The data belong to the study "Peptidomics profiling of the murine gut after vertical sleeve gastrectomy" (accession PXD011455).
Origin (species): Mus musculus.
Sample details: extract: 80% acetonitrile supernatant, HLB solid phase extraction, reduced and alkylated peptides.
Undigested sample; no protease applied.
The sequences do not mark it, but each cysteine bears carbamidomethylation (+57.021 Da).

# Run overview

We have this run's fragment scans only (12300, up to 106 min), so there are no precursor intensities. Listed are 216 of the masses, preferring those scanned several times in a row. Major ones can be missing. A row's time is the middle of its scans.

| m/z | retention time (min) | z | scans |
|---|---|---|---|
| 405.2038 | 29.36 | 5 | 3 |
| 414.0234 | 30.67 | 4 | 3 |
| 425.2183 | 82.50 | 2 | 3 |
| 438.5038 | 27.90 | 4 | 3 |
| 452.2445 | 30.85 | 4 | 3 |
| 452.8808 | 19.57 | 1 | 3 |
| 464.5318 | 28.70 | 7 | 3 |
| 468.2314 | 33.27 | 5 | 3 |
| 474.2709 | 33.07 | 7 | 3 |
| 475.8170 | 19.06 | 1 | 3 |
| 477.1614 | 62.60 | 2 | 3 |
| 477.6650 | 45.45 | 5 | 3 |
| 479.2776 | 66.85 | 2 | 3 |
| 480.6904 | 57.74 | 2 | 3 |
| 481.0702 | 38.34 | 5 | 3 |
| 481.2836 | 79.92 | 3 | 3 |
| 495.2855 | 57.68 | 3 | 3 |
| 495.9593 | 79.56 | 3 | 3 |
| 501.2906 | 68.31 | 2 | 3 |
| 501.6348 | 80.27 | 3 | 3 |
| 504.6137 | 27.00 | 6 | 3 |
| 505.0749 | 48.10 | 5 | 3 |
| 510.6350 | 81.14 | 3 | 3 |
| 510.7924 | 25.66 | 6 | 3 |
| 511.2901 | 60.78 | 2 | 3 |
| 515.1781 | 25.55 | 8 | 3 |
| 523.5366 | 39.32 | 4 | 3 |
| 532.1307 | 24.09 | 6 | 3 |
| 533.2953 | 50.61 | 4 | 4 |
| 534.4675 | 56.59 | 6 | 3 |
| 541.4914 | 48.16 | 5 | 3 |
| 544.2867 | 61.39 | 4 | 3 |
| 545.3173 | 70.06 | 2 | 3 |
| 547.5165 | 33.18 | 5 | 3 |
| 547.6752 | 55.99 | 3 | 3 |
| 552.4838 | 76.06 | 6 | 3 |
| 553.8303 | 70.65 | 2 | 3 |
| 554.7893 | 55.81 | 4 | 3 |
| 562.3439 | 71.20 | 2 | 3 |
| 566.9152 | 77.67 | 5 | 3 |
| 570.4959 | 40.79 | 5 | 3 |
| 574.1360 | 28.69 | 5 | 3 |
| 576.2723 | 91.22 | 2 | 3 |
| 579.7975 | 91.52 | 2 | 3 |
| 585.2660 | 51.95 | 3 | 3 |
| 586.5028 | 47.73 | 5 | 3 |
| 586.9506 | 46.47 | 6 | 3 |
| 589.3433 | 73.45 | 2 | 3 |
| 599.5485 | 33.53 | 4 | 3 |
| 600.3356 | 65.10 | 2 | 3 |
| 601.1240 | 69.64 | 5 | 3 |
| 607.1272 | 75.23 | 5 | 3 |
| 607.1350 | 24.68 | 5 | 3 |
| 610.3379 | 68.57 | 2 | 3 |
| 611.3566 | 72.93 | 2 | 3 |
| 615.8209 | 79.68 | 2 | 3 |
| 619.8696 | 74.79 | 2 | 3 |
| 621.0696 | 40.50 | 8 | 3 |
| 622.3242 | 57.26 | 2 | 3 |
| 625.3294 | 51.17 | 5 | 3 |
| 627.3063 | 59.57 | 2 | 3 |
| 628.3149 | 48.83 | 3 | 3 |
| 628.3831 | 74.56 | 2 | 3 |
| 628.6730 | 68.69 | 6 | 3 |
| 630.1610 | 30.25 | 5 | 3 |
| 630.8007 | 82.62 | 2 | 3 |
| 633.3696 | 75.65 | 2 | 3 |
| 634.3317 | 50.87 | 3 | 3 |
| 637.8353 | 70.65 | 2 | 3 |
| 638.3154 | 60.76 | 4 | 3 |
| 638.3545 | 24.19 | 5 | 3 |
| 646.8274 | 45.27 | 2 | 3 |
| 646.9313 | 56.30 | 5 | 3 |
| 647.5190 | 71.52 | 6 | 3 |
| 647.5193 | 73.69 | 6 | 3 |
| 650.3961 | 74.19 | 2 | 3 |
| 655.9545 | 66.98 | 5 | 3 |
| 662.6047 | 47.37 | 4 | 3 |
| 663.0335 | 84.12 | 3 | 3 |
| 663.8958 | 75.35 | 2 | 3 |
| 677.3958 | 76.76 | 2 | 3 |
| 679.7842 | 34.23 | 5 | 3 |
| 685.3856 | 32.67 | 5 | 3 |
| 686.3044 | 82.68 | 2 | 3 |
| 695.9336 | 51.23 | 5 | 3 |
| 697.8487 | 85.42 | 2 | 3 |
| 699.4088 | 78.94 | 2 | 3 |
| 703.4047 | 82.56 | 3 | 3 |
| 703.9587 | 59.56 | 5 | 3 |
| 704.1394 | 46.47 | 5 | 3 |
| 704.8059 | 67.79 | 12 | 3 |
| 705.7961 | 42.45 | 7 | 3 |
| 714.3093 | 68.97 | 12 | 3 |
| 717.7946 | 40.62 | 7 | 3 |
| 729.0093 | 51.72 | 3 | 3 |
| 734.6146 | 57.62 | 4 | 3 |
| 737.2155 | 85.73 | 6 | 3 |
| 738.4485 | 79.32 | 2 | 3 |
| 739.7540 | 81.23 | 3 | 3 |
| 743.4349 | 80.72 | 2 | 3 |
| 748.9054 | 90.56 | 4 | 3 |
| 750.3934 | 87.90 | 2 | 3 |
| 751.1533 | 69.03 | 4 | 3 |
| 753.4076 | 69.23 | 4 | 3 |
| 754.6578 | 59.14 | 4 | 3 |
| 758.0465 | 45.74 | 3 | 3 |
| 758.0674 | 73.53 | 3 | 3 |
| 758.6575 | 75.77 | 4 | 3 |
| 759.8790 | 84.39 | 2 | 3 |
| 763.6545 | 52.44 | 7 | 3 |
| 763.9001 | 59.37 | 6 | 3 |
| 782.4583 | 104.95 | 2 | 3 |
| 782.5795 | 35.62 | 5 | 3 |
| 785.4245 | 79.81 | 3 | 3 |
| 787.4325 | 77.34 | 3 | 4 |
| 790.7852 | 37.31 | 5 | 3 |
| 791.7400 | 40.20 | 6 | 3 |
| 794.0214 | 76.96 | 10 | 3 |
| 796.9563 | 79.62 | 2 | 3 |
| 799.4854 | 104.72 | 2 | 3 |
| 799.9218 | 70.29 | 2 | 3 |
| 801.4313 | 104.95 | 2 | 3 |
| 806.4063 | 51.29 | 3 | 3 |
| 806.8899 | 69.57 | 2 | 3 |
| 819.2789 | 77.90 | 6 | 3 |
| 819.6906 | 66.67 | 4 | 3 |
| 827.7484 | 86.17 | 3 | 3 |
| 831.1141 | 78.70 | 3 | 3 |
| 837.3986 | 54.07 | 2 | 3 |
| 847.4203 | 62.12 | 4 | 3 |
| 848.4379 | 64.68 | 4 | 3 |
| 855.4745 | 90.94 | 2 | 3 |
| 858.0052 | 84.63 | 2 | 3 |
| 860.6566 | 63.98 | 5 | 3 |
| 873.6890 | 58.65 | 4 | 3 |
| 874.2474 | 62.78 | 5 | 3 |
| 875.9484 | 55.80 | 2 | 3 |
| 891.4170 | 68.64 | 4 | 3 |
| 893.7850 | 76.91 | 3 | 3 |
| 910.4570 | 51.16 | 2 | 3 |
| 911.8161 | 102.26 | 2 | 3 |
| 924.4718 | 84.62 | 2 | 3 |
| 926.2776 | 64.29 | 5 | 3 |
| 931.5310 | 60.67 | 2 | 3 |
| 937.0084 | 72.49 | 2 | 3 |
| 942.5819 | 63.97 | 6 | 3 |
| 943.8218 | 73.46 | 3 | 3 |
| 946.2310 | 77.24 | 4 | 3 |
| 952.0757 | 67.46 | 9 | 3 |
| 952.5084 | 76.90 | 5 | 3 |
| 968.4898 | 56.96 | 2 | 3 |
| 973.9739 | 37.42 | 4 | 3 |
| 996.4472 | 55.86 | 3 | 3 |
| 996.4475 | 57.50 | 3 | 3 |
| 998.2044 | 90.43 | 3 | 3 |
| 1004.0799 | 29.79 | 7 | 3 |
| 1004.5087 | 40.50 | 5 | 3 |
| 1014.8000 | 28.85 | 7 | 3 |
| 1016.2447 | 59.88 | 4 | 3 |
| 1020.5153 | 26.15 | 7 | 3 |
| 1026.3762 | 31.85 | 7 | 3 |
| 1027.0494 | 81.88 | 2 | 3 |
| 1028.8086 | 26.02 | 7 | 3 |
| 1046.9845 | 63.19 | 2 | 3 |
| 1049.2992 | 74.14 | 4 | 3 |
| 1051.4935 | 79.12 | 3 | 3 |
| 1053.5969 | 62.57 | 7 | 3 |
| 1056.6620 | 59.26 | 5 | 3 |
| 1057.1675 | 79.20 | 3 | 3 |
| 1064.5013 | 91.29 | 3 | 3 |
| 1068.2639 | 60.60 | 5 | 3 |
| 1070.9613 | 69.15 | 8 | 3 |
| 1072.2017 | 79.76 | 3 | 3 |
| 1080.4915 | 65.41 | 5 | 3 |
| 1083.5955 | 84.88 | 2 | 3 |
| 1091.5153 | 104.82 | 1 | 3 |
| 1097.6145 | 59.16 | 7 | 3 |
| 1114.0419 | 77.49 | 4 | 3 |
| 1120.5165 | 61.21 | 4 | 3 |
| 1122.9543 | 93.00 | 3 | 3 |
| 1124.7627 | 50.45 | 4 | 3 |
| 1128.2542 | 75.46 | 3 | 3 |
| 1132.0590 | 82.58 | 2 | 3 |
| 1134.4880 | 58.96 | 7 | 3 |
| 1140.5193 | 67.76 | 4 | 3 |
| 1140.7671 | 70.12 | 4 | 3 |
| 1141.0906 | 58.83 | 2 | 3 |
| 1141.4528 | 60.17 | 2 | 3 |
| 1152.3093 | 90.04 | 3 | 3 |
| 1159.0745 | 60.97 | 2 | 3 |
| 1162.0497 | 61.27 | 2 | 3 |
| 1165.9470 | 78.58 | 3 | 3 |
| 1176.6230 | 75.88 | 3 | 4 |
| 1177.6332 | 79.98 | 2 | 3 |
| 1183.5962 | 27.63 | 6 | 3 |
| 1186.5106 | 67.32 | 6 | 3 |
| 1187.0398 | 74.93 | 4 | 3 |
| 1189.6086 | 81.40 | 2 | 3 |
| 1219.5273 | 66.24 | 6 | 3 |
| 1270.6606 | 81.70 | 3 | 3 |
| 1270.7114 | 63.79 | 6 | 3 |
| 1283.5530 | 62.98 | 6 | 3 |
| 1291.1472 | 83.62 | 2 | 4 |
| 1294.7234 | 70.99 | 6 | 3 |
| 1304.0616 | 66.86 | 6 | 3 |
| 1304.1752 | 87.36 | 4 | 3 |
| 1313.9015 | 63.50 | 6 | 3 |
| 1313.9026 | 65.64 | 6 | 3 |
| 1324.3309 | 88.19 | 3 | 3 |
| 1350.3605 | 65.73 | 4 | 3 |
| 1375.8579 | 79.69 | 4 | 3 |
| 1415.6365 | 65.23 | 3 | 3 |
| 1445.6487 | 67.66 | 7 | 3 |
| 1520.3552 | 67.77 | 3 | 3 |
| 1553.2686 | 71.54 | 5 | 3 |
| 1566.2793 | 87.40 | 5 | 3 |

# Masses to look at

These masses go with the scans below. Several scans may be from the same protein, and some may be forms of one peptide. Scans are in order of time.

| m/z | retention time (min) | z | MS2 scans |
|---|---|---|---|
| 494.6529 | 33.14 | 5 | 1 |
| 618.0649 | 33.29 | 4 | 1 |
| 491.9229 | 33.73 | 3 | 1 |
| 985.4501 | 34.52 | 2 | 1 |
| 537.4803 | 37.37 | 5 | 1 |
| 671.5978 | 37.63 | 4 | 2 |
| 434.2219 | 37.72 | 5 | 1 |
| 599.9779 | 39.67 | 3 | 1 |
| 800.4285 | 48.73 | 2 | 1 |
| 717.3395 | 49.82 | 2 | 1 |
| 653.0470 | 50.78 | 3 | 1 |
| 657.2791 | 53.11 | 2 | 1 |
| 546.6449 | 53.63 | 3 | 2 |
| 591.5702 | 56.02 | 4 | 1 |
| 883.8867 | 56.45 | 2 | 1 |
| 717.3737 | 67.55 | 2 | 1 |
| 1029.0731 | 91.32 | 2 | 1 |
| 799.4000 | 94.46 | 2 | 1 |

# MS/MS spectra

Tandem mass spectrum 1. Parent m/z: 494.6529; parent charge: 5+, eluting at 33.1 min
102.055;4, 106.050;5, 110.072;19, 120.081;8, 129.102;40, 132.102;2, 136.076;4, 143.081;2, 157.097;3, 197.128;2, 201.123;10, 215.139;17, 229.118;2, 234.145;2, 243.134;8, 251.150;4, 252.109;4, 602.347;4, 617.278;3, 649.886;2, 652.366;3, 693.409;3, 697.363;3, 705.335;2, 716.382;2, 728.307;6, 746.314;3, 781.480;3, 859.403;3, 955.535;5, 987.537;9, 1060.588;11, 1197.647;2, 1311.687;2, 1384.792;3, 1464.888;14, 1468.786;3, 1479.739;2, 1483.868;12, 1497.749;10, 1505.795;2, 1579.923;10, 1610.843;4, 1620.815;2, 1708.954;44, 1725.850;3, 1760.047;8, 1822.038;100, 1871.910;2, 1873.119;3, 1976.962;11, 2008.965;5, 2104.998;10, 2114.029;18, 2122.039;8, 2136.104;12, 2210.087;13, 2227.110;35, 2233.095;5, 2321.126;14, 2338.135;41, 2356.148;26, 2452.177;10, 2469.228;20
Interpreted peaks: y1 +S at 106.050, y2 +K at 234.145, y9 at 1060.588, y10 +H at 1197.647, y11 +N at 1311.687, y13 +GE at 1497.749, y14 +L at 1610.843, y15 +D at 1725.850, y17 +NH at 1976.962, y18 +H at 2114.029, y19 +L at 2227.110, y20 +E at 2356.148, b2 +IE at 243.134, b7 at 859.403, b12^2+ at 705.335, y13-18 at 1479.739, y19-17 at 2210.087, y20-18 at 2338.135, a2 at 215.139, parent at 2469.228, imm(E) at 102.055, imm(H) at 110.072, imm(F) at 120.081
Shortlist:
1. IELHNHDLGENHHLRVSFSKS (almost certain, 99%)

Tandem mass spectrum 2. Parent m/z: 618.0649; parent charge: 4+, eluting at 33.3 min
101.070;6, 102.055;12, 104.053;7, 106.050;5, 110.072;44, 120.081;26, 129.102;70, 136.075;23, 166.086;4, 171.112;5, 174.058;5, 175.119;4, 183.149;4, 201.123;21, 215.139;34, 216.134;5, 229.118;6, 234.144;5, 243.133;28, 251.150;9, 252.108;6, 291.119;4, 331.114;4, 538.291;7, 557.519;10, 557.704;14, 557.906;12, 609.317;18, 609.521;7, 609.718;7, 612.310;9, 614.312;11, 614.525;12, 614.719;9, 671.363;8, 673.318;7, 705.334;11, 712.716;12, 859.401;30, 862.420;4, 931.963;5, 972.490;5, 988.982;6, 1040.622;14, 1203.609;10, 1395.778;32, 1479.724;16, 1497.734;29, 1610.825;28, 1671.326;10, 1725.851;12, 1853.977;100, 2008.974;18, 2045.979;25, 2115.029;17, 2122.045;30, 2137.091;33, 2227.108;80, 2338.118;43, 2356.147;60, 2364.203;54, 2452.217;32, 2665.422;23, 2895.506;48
Same neutral mass as scan 1, at another charge and at about the same time. The peaks in common include scan 1's b12^2+, y1, y2, y13, y14, y15, y19 and y20.
Interpreted peaks: y1 +S at 106.050, y2 +K at 234.144, y13 at 1497.734, y14 +L at 1610.825, y15 +D at 1725.851, y16^2+ +H at 931.963, y17^2+ +N at 988.982, y19 +LH at 2227.108, y20 +E at 2356.147, b2 +IE at 243.133, b7 at 859.401, b8 +L at 972.490, b12^2+ at 705.334, b20 at 2364.203, y2-18 at 216.134, y13-18 at 1479.724, y20-18 at 2338.118, a2 at 215.139, int(LG) at 171.112, int(DL-28) at 201.123, int(DL) at 229.118, int(LH) at 251.150, int(HN) at 252.108, imm(E) at 102.055, imm(H) at 110.072, imm(F) at 120.081
Shortlist:
1. IELHNHDLGENHHLRVSFSKS (almost certain, 99%)

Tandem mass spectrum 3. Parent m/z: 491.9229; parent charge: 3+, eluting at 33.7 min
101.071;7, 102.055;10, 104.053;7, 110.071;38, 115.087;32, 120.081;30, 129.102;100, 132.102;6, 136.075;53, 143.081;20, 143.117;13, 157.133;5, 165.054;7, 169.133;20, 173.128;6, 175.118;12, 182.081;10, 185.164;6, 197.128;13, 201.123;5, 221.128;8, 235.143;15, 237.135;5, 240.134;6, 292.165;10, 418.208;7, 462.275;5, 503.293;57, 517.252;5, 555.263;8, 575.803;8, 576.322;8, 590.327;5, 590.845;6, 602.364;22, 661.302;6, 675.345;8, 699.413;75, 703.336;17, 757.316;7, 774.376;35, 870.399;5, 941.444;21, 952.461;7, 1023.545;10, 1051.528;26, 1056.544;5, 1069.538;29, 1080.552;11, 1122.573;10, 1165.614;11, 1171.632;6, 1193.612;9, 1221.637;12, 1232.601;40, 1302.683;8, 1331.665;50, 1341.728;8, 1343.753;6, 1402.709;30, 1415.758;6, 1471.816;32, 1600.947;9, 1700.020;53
Interpreted peaks: y1 +Y at 182.081, y3 +HV at 418.208, y4 +H at 555.263, y7 +LSD at 870.399, y8 +A at 941.444, y9 +K at 1069.538, y10 +Y at 1232.601, y11 +V at 1331.665, y12 +A at 1402.709, b2 +AA at 143.081, b10 at 1056.544, b11 +H at 1193.612, y9-18 at 1051.528, b7-18 at 699.413, a2 at 115.087, a11 at 1165.614, int(LS-28) at 173.128, int(LS) at 201.123, int(HV) at 237.135, int(YK) at 292.165, imm(H) at 110.071, imm(Y) at 136.075
Shortlist:
1. AAVYKALSDHHVY (almost certain, 99%)

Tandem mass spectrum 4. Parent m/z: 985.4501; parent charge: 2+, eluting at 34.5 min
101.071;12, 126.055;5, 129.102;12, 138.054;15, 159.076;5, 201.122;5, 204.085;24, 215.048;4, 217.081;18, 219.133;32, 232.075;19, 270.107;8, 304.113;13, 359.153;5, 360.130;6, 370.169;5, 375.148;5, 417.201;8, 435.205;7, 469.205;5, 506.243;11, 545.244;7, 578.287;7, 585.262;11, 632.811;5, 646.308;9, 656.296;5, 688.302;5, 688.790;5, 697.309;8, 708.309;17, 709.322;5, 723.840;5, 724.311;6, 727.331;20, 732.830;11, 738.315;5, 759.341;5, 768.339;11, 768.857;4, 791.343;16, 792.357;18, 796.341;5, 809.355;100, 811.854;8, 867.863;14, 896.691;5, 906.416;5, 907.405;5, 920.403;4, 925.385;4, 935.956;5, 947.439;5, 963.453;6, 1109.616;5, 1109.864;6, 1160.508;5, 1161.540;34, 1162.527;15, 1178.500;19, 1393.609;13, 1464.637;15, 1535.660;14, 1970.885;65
Interpreted peaks: y2 +SL at 219.133, y4 +SE at 435.205, y5 +A at 506.243, y9 at 792.357, y13 at 1161.540, b2 +AC at 232.075, b3 +Q at 360.130, b5 +GK at 545.244, b6 +Y at 708.309, b7 +T at 809.355, b8 +P at 906.416, b11 +SGQ at 1178.500, b14 +SGA at 1393.609, b14^2+ at 697.309, b15 +A at 1464.637, b15^2+ at 732.830, b16 +A at 1535.660, b16^2+ at 768.339, b17^2+ +S at 811.854, y2-18 at 201.122, y4-18 at 417.201, y16-17^2+ at 768.857, b7-18 at 791.343, b11-18 at 1160.508, b14-18^2+ at 688.302, b14-17^2+ at 688.790, b15-17^2+ at 724.311, b16-18^2+ at 759.341, b18-17^2+ at 867.863, int(AS) at 159.076, int(SE) at 217.081, int(SES) at 304.113, int(AASE) at 359.153, int(PSGQ) at 370.169, int(ASES) at 375.148, imm(Q) at 101.071
Shortlist:
1. ACQGKYTPSGQSGAAASESL (almost certain, 99%)

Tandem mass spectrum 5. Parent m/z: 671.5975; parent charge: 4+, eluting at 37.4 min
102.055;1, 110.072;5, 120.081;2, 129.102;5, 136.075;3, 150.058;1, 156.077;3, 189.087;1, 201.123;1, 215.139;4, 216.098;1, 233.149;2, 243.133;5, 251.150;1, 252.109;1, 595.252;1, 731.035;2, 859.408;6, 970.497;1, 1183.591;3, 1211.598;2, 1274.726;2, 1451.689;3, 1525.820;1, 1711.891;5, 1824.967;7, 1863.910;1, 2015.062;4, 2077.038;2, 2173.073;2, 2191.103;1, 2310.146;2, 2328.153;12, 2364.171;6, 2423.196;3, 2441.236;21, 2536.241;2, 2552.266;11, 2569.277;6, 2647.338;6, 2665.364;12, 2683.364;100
Against scan 2, this peptide measures about 214.13 Da heavier. Shared peaks include that scan's b2, b7 and b20. Moved by the same mass: scan 2's y13 to 1711.891 (y15 here), y14 to 1824.967 (y16 here), y19 to 2441.236 (y21 here).
Interpreted peaks: y2 +TI at 233.149, y11 at 1274.726, y13 +NH at 1525.820, y15 +GE at 1711.891, y16 +L at 1824.967, y17^2+ +D at 970.497, y18 +H at 2077.038, y19 +N at 2191.103, y19^3+ at 731.035, y20 +H at 2328.153, y21 +L at 2441.236, b2 +IE at 243.133, b7 at 859.408, b20 at 2364.171, b22 +ST at 2552.266, y19-18 at 2173.073, y20-18 at 2310.146, a2 at 215.139, parent at 2683.364, imm(E) at 102.055, imm(H) at 110.072, imm(F) at 120.081
Shortlist:
1. IELHNHDLGENHHLRVSFSKSTI (almost certain, 99%)

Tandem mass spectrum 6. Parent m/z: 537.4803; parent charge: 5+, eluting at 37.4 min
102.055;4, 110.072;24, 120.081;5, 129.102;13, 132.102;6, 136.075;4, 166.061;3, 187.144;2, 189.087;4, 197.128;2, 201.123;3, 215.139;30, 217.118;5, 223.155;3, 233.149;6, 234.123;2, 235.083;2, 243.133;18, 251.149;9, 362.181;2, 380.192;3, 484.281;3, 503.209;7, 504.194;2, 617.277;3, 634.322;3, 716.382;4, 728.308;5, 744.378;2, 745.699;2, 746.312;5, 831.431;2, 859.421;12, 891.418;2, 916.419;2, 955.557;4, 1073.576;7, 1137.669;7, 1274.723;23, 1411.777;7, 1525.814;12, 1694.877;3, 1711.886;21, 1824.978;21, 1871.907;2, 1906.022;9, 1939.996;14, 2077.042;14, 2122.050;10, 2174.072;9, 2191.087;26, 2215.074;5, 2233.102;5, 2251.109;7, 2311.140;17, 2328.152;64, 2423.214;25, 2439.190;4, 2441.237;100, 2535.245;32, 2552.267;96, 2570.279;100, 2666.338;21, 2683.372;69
Same neutral mass as scan 5, in a different charge state and at about the same time. The peaks in common include that scan's y11, y13, y15, y16, y18, y19, y20 and y21.
Interpreted peaks: y1 +I at 132.102, y2 +T at 233.149, y10 at 1137.669, y11 +H at 1274.723, y12 +H at 1411.777, y13 +N at 1525.814, y15 +GE at 1711.886, y16 +L at 1824.978, y17 +D at 1939.996, y18 +H at 2077.042, y19 +N at 2191.087, y20 +H at 2328.152, y21 +L at 2441.237, y22 +E at 2570.279, b2 +IE at 243.133, b6 at 744.378, b22 at 2552.267, y19-17 at 2174.072, y20-17 at 2311.140, y21-18 at 2423.214, b22-17 at 2535.245, a2 at 215.139, a6 at 716.382, parent at 2683.372, int(ST) at 189.087, int(LH-28) at 223.155, int(LH) at 251.149, int(ELH-18) at 362.181, int(ELH) at 380.192, int(HNHD) at 504.194, imm(E) at 102.055, imm(H) at 110.072, imm(F) at 120.081
Shortlist:
1. IELHNHDLGENHHLRVSFSKSTI (almost certain, 99%)

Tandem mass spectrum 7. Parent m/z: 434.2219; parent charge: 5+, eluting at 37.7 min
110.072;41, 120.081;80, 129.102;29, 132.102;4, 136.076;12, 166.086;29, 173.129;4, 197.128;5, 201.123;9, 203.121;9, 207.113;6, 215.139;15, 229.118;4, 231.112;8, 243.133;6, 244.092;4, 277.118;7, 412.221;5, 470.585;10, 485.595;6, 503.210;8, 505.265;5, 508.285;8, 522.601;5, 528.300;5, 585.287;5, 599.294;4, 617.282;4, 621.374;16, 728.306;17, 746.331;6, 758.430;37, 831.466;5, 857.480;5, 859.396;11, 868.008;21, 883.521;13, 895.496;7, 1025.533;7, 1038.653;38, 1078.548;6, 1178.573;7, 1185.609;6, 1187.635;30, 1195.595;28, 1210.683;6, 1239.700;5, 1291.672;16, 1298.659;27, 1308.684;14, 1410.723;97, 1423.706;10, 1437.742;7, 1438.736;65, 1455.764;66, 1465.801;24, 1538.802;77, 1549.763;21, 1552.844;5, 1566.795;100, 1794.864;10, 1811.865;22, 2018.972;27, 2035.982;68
Compared with scan 1, the neutral mass is about 302.15 Da lighter. The peaks in common include that scan's b2 and b7. Shifted by that mass: scan 1's y9 to 758.430 (y6 here), y10 to 895.496 (y7 here), y13 to 1195.595 (y10 here), y14 to 1308.684 (y11 here), y15 to 1423.706 (y12 here).
Interpreted peaks: y1 +F at 166.086, y4 +RVS at 508.285, y5 +L at 621.374, y6 +H at 758.430, y7 +H at 895.496, y8^2+ +N at 505.265, y10 +GE at 1195.595, y11 +L at 1308.684, y12 +D at 1423.706, y15 +HNH at 1811.865, b2 +IE at 243.133, b7 at 859.396, y10-17 at 1178.573, y11-17 at 1291.672, y15-17 at 1794.864, y17-18 at 2035.982, a2 at 215.139, imm(H) at 110.072, imm(F) at 120.081
Shortlist:
1. IELHNHDLGENHHLRVSF (almost certain, 99%)

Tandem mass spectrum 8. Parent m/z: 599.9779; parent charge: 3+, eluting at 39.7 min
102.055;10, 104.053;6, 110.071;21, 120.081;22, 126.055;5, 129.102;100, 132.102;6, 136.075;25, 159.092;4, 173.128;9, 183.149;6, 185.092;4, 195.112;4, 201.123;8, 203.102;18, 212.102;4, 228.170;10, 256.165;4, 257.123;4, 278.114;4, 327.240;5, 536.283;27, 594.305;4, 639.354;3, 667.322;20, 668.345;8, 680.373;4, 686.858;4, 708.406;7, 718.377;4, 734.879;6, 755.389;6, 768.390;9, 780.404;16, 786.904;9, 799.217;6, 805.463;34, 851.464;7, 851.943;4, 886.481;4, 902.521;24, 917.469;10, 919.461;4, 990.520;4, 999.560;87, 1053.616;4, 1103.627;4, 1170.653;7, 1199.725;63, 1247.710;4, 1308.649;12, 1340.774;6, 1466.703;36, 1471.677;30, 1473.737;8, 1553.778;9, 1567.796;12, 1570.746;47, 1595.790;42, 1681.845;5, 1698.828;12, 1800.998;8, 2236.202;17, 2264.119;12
Interpreted peaks: y4 at 536.283, y5 +M at 667.322, y6 +L at 780.404, y7 +H at 917.469, y11 at 1471.677, y12 +V at 1570.746, y13 +K at 1698.828, b2 +VK at 228.170, b3 +V at 327.240, parent-17^3+ at 594.305, imm(M) at 104.053, imm(H) at 110.071, imm(Y) at 136.075
Shortlist:
1. VKVYNYNHLMPTRY (almost certain, 99%)

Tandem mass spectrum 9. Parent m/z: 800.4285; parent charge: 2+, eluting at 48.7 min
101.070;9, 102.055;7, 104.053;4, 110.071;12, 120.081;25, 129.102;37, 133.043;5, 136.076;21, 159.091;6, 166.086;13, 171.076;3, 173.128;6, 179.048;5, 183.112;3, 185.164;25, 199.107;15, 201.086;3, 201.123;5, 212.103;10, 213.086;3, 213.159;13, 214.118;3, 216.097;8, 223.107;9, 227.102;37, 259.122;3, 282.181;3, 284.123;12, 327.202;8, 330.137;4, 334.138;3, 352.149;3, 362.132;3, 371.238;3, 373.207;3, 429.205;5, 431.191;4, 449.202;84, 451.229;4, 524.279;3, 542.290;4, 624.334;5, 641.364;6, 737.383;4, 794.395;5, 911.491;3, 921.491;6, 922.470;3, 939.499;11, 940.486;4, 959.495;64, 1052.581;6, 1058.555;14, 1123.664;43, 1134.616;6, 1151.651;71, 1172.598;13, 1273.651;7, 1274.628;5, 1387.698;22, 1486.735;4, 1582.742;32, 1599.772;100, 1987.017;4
Interpreted peaks: y1 +F at 166.086, y2 +G at 223.107, y3 +E at 352.149, y4 +P at 449.202, y9 at 959.495, y10 +V at 1058.555, y11 +N at 1172.598, y12 +T at 1273.651, y13 +N at 1387.698, b2 +IV at 213.159, b3 +N at 327.202, b5 +TN at 542.290, b6 +V at 641.364, b10 at 1052.581, b11 +V at 1151.651, y3-18 at 334.138, y4-18 at 431.191, b5-18 at 524.279, b6-17 at 624.334, b11-17 at 1134.616, a2 at 185.164, int(PE-28) at 199.107, int(VN) at 214.118, int(NT) at 216.097, int(PE) at 227.102, int(PEG) at 284.123, int(NTN) at 330.137, int(VNTN) at 429.205, imm(E) at 102.055, imm(F) at 120.081
Shortlist:
1. IVNTNVPRASVPEGF (almost certain, 99%)

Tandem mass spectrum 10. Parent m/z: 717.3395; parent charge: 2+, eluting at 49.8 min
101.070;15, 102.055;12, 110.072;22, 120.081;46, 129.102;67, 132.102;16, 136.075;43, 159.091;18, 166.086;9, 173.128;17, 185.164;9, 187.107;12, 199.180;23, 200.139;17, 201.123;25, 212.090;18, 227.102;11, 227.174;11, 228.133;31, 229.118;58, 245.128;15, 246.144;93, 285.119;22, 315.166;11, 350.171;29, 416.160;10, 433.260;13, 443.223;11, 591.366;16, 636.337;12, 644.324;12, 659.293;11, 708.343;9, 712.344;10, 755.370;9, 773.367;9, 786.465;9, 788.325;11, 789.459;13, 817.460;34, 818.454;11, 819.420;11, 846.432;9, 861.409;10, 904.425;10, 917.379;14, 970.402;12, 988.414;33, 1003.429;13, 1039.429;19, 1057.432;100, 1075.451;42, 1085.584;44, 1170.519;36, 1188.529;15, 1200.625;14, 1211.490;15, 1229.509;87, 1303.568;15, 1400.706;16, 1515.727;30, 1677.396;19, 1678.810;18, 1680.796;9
Interpreted peaks: y1 +L at 132.102, y2 +N at 246.144, y8 at 904.425, b2 +LS at 201.123, b4 +GG at 315.166, b5 +Q at 443.223, b7 +SE at 659.293, b9 +EE at 917.379, b10 +A at 988.414, b11 +S at 1075.451, b12 +I at 1188.529, y2-18 at 228.133, y2-17 at 229.118, y13-17 at 1303.568, b10-18 at 970.402, b11-18 at 1057.432, b12-18 at 1170.519, a2 at 173.128, parent-18^2+ at 708.343, imm(Q) at 101.070, imm(E) at 102.055
Shortlist:
1. LSGGQSEEEASINL (highly likely, 90%)
2. LSGGQSEEEASLNL (less likely, 10%)
The I/L forms fit the peaks equally well.

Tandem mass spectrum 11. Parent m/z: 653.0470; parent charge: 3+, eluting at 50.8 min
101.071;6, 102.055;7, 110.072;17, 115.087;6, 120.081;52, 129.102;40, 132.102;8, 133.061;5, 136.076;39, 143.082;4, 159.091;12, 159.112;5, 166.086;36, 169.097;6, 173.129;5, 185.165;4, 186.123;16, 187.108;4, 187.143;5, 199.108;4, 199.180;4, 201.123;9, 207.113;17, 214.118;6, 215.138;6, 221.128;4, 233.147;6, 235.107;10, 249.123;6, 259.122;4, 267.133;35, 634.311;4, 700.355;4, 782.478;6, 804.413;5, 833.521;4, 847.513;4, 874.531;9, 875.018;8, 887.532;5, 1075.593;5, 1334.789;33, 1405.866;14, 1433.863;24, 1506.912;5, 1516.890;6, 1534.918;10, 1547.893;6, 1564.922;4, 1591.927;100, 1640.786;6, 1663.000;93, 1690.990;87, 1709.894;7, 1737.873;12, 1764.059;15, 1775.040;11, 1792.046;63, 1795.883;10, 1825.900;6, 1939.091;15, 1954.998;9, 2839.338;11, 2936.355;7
Interpreted peaks: y1 +F at 166.086, y2 +T at 267.133, b13 at 1334.789, b14 +V at 1433.863, b15 +T at 1534.918, b16 +G at 1591.927, b17 +V at 1690.990, b18 +T at 1792.046, y2-18 at 249.123, b15-18 at 1516.890, a14 at 1405.866, a15 at 1506.912, a17 at 1663.000, int(PA) at 169.097, int(TV-28) at 173.129, int(TV) at 201.123, imm(F) at 120.081
Shortlist:
1. ATVTALRRTVPPAVTGVTF (highly likely, 85%)

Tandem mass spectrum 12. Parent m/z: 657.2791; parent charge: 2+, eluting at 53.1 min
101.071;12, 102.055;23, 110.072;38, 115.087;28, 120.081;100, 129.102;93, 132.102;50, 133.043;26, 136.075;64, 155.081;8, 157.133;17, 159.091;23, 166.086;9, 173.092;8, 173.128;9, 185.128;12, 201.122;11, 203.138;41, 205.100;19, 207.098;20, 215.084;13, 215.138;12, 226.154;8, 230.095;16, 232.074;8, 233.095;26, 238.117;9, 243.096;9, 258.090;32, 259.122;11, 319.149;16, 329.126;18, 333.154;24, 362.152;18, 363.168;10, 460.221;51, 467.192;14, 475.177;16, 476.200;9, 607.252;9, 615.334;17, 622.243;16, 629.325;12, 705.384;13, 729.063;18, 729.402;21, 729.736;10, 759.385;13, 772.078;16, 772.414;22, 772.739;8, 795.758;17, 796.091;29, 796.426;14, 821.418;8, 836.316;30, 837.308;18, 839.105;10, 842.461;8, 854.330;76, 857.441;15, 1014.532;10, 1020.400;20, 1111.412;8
Interpreted peaks: y1 +L at 132.102, y2 +A at 203.138, y3 +C at 363.168, y4 +P at 460.221, b2 +MT at 233.095, b4 +FS at 467.192, b8 at 854.330, b10 +PC at 1111.412, y2-18 at 185.128, b2-18 at 215.084, b3-18 at 362.152, b6-18 at 607.252, b8-18 at 836.316, b8-17 at 837.308, a2 at 205.100, int(PCA) at 329.126, imm(F) at 120.081, imm(C(cam)) at 133.043
Shortlist:
1. MTFSGTNDPCAL (almost certain, 99%)

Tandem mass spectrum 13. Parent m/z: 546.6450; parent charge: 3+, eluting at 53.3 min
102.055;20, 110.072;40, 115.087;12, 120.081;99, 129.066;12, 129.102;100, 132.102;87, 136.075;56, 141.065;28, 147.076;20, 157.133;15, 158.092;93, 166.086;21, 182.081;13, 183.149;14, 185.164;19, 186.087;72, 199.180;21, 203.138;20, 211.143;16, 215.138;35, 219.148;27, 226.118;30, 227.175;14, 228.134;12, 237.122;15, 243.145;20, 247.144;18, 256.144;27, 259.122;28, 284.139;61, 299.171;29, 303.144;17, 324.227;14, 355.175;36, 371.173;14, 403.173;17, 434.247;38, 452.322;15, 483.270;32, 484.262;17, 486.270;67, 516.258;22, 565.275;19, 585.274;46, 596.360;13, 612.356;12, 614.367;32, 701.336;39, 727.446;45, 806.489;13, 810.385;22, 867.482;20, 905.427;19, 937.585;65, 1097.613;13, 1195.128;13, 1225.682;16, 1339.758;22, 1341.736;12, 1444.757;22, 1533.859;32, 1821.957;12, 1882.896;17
Interpreted peaks: y1 +L at 132.102, y2 +A at 203.138, y4 +PW at 486.270, y5 +K at 614.367, y6 +L at 727.446, y8 +PL at 937.585, y9 +C at 1097.613, y11 +NK at 1339.758, b2 +NA at 186.087, b3 +I at 299.171, b6 +NKC at 701.336, a2 at 158.092, int(PLL) at 324.227, int(PWA) at 355.175, int(CPL) at 371.173, int(NKC) at 403.173, int(PLLK) at 452.322, int(KPWA) at 483.270, int(INKC) at 516.258
Shortlist:
1. NAINKCPLLKPWAL (almost certain, 99%)

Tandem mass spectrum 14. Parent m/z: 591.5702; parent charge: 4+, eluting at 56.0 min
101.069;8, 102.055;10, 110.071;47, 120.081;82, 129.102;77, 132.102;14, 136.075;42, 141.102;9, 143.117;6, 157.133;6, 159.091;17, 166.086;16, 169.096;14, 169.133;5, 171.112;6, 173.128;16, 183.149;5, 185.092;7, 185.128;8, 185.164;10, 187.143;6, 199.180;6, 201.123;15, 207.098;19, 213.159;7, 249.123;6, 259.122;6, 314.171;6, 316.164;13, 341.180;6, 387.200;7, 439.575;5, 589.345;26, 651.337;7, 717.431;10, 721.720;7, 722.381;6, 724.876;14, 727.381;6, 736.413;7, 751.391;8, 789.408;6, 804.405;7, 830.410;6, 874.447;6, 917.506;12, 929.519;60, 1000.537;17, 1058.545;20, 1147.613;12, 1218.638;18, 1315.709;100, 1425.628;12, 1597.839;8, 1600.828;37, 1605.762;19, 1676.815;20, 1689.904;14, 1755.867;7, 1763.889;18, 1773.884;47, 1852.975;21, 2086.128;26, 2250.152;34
Interpreted peaks: y1 +F at 166.086, y5 at 589.345, y6 +K at 717.431, y8 +PD at 929.519, y10 +FA at 1147.613, y12 +PA at 1315.709, y15 +PGM at 1600.828, y16 +Y at 1763.889, y20^3+ at 721.720, y21 +S at 2250.152, b2 +IS at 201.123, b9 at 917.506, b4-18 at 341.180, a2 at 173.128, int(PA-28) at 141.102, int(GL-28) at 143.117, int(PA) at 169.096, int(GL) at 171.112, int(PAF) at 316.164, int(PAFA) at 387.200, imm(F) at 120.081, imm(Y) at 136.075
Shortlist:
1. ISTGLKYPGMPAFAPDKPGRIF (almost certain, 99%)

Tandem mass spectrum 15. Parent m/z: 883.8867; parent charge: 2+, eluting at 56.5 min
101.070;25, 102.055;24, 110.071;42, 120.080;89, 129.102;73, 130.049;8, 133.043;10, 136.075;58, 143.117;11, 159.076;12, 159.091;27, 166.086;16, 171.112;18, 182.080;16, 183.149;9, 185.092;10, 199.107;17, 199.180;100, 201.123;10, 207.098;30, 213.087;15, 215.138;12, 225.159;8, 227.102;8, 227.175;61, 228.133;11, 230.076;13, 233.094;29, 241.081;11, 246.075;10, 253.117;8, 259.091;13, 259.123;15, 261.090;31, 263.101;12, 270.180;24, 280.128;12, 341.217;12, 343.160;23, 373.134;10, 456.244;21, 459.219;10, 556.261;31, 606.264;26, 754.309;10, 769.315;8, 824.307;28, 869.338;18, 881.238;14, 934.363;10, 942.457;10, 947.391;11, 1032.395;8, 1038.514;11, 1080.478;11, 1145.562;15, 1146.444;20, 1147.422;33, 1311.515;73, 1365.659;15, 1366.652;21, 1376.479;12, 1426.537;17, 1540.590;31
Interpreted peaks: y1 +F at 166.086, y2 +N at 280.128, y10 at 1311.515, y11 +D at 1426.537, y12 +N at 1540.590, b2 +IL at 227.175, b3 +N at 341.217, b4 +D at 456.244, y2-17 at 263.101, y7-18 at 934.363, a2 at 199.180, int(DP-28) at 185.092, int(DP) at 213.087, int(LN) at 228.133, int(ND) at 230.076, int(LND) at 343.160, int(PDFQHE) at 754.309, imm(Q) at 101.070, imm(E) at 102.055, imm(H) at 110.071, imm(F) at 120.080, imm(Y) at 136.075
Shortlist:
1. ILNDPDFQHEDYNF (highly likely, 90%)

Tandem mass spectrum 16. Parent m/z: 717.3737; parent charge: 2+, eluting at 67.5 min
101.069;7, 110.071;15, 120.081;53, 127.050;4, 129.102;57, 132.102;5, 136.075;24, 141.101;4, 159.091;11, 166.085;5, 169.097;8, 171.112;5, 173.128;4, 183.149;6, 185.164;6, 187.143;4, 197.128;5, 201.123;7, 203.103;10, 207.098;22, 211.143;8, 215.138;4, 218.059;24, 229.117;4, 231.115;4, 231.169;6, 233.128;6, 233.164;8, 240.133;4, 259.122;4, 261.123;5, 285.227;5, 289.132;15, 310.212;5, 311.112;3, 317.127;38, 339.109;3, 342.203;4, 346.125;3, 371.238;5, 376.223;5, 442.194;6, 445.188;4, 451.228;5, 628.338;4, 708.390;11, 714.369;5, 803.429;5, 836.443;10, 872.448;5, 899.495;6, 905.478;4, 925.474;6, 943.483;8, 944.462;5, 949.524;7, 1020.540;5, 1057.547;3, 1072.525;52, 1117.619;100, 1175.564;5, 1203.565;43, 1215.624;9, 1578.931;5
Interpreted peaks: y1 +L at 132.102, y2 +V at 231.169, b3 +[Acetyl]-SSE at 346.125, b4 +V at 445.188, b6 +IR at 714.369, b8 +GT at 872.448, b9 +A at 943.483, b10 +E at 1072.525, b11 +M at 1203.565, b9-18 at 925.474, a11 at 1175.564
Shortlist:
1. [Acetyl]-SSEVIRGTAEMVL (highly likely, 90%)

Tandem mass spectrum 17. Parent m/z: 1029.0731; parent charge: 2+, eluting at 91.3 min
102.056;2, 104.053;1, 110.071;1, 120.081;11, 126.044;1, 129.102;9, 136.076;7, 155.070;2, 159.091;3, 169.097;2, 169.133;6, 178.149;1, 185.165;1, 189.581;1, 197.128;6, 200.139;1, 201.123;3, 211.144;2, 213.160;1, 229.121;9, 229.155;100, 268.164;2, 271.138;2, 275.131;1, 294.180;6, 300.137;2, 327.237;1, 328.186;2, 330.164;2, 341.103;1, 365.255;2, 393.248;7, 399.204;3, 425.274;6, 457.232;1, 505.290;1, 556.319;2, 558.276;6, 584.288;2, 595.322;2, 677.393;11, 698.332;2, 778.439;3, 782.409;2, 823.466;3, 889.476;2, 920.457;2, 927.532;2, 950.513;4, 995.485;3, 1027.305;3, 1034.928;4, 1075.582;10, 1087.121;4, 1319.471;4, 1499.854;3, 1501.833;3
Interpreted peaks: y2 +PL at 229.155, y4 +PV at 425.274, y5 +M at 556.319, y8 +PVA at 823.466, y15 at 1499.854, b2 +DL at 229.121, b3 +V at 328.186, b4 +E at 457.232, b5 +T at 558.276, b9 at 950.513, b15 at 1501.833, y2-18 at 211.144, a2 at 201.123, int(PV-28) at 169.133, int(LV-28) at 185.165, int(PV) at 197.128, int(LV) at 213.160, int(PVA) at 268.164, int(VGN) at 271.138, int(PPV) at 294.180, int(AMP) at 300.137, int(VET) at 330.164, int(PPVV) at 393.248, int(PVAM) at 399.204, imm(E) at 102.056, imm(M) at 104.053
Shortlist:
1. DLVETPPVVGNLPVAMPVPL (highly likely, 90%)

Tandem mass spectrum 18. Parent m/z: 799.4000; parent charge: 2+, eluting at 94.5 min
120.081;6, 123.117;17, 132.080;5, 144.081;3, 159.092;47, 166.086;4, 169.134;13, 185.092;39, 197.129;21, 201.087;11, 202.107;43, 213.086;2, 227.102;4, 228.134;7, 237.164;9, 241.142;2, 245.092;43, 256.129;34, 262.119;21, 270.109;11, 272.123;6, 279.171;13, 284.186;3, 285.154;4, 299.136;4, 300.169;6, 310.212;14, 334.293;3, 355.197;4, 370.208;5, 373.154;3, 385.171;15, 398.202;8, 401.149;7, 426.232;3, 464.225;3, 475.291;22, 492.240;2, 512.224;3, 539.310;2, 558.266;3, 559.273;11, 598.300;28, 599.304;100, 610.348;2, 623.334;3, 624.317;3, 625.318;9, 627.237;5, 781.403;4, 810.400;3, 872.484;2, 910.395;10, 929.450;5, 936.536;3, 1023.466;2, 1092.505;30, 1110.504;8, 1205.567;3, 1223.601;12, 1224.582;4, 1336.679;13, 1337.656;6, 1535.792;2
Interpreted peaks: y2 +WG at 262.119, b2 +DP at 213.086, b3 +G at 270.109, b4 +M at 401.149, b6 +PE at 627.237, b9 +PSV at 910.395, b10 +L at 1023.466, b11 +S at 1110.504, b12 +L at 1223.601, b13 +L at 1336.679, b11-18 at 1092.505, b12-18 at 1205.567, a2 at 185.092, a4 at 373.154, int(PEPSVL) at 623.334, imm(W) at 159.092
Shortlist:
1. DPGMPEPSVLSLLWG (almost certain, 99%)

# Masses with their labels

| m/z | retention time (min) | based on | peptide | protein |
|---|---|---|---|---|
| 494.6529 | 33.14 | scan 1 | IELHNHDLGENHHLRVSFSKS | Ptbp1 (or a close relative) |
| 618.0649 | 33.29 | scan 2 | IELHNHDLGENHHLRVSFSKS | Ptbp1 (or a close relative) |
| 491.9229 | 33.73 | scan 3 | AAVYKALSDHHVY | Aldoa (or a close relative) |
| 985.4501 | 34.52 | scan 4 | ACQGKYTPSGQSGAAASESL | Aldoa |
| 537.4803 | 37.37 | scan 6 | IELHNHDLGENHHLRVSFSKSTI | Ptbp1 (or a close relative) |
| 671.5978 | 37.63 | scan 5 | IELHNHDLGENHHLRVSFSKSTI | Ptbp1 (or a close relative) |
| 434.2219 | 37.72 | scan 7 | IELHNHDLGENHHLRVSF | Ptbp1 (or a close relative) |
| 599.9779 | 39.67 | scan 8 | VKVYNYNHLMPTRY | Rpl27 |
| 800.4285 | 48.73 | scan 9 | IVNTNVPRASVPEGF | Mif |
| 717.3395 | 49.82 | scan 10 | LSGGQSEEEASINL | Aldoa (or a close relative) |
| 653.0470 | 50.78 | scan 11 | ATVTALRRTVPPAVTGVTF | Aldoa |
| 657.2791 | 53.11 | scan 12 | MTFSGTNDPCAL | Mif |
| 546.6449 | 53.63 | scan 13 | NAINKCPLLKPWAL | Aldoa |
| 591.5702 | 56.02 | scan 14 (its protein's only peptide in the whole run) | ISTGLKYPGMPAFAPDKPGRIF | Pon3 (rests on one peptide) |
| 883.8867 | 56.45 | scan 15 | ILNDPDFQHEDYNF | Acox1 |
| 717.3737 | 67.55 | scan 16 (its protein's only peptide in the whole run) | [Acetyl]-SSEVIRGTAEMVL | Nars1 (rests on one peptide) |
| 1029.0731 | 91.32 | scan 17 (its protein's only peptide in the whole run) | DLVETPPVVGNLPVAMPVPL | Bpifb9a (rests on one peptide) |
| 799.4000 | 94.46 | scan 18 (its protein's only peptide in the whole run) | DPGMPEPSVLSLLWG | Tomm7 (rests on one peptide) |

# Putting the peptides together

- Scans 1, 2, 5, 6 and 7: 3 peptides of Polypyrimidine tract-binding protein 1 (Ptbp1, P17225). These scans cover residues 533-555 of its 555 residues. Each could also come from a close relative.
- Scans 3, 4, 10, 11 and 13: 5 peptides of Fructose-bisphosphate aldolase A (Aldoa, P05064). These scans cover residues 211-223, 252-298 and 338-357 of its 364 residues. 2 of the peptides could also come from a close relative.
- Scans 9 and 12: 2 peptides of Macrophage migration inhibitory factor (Mif, P34884). These scans cover residues 5-19 and 48-59 of its 115 residues.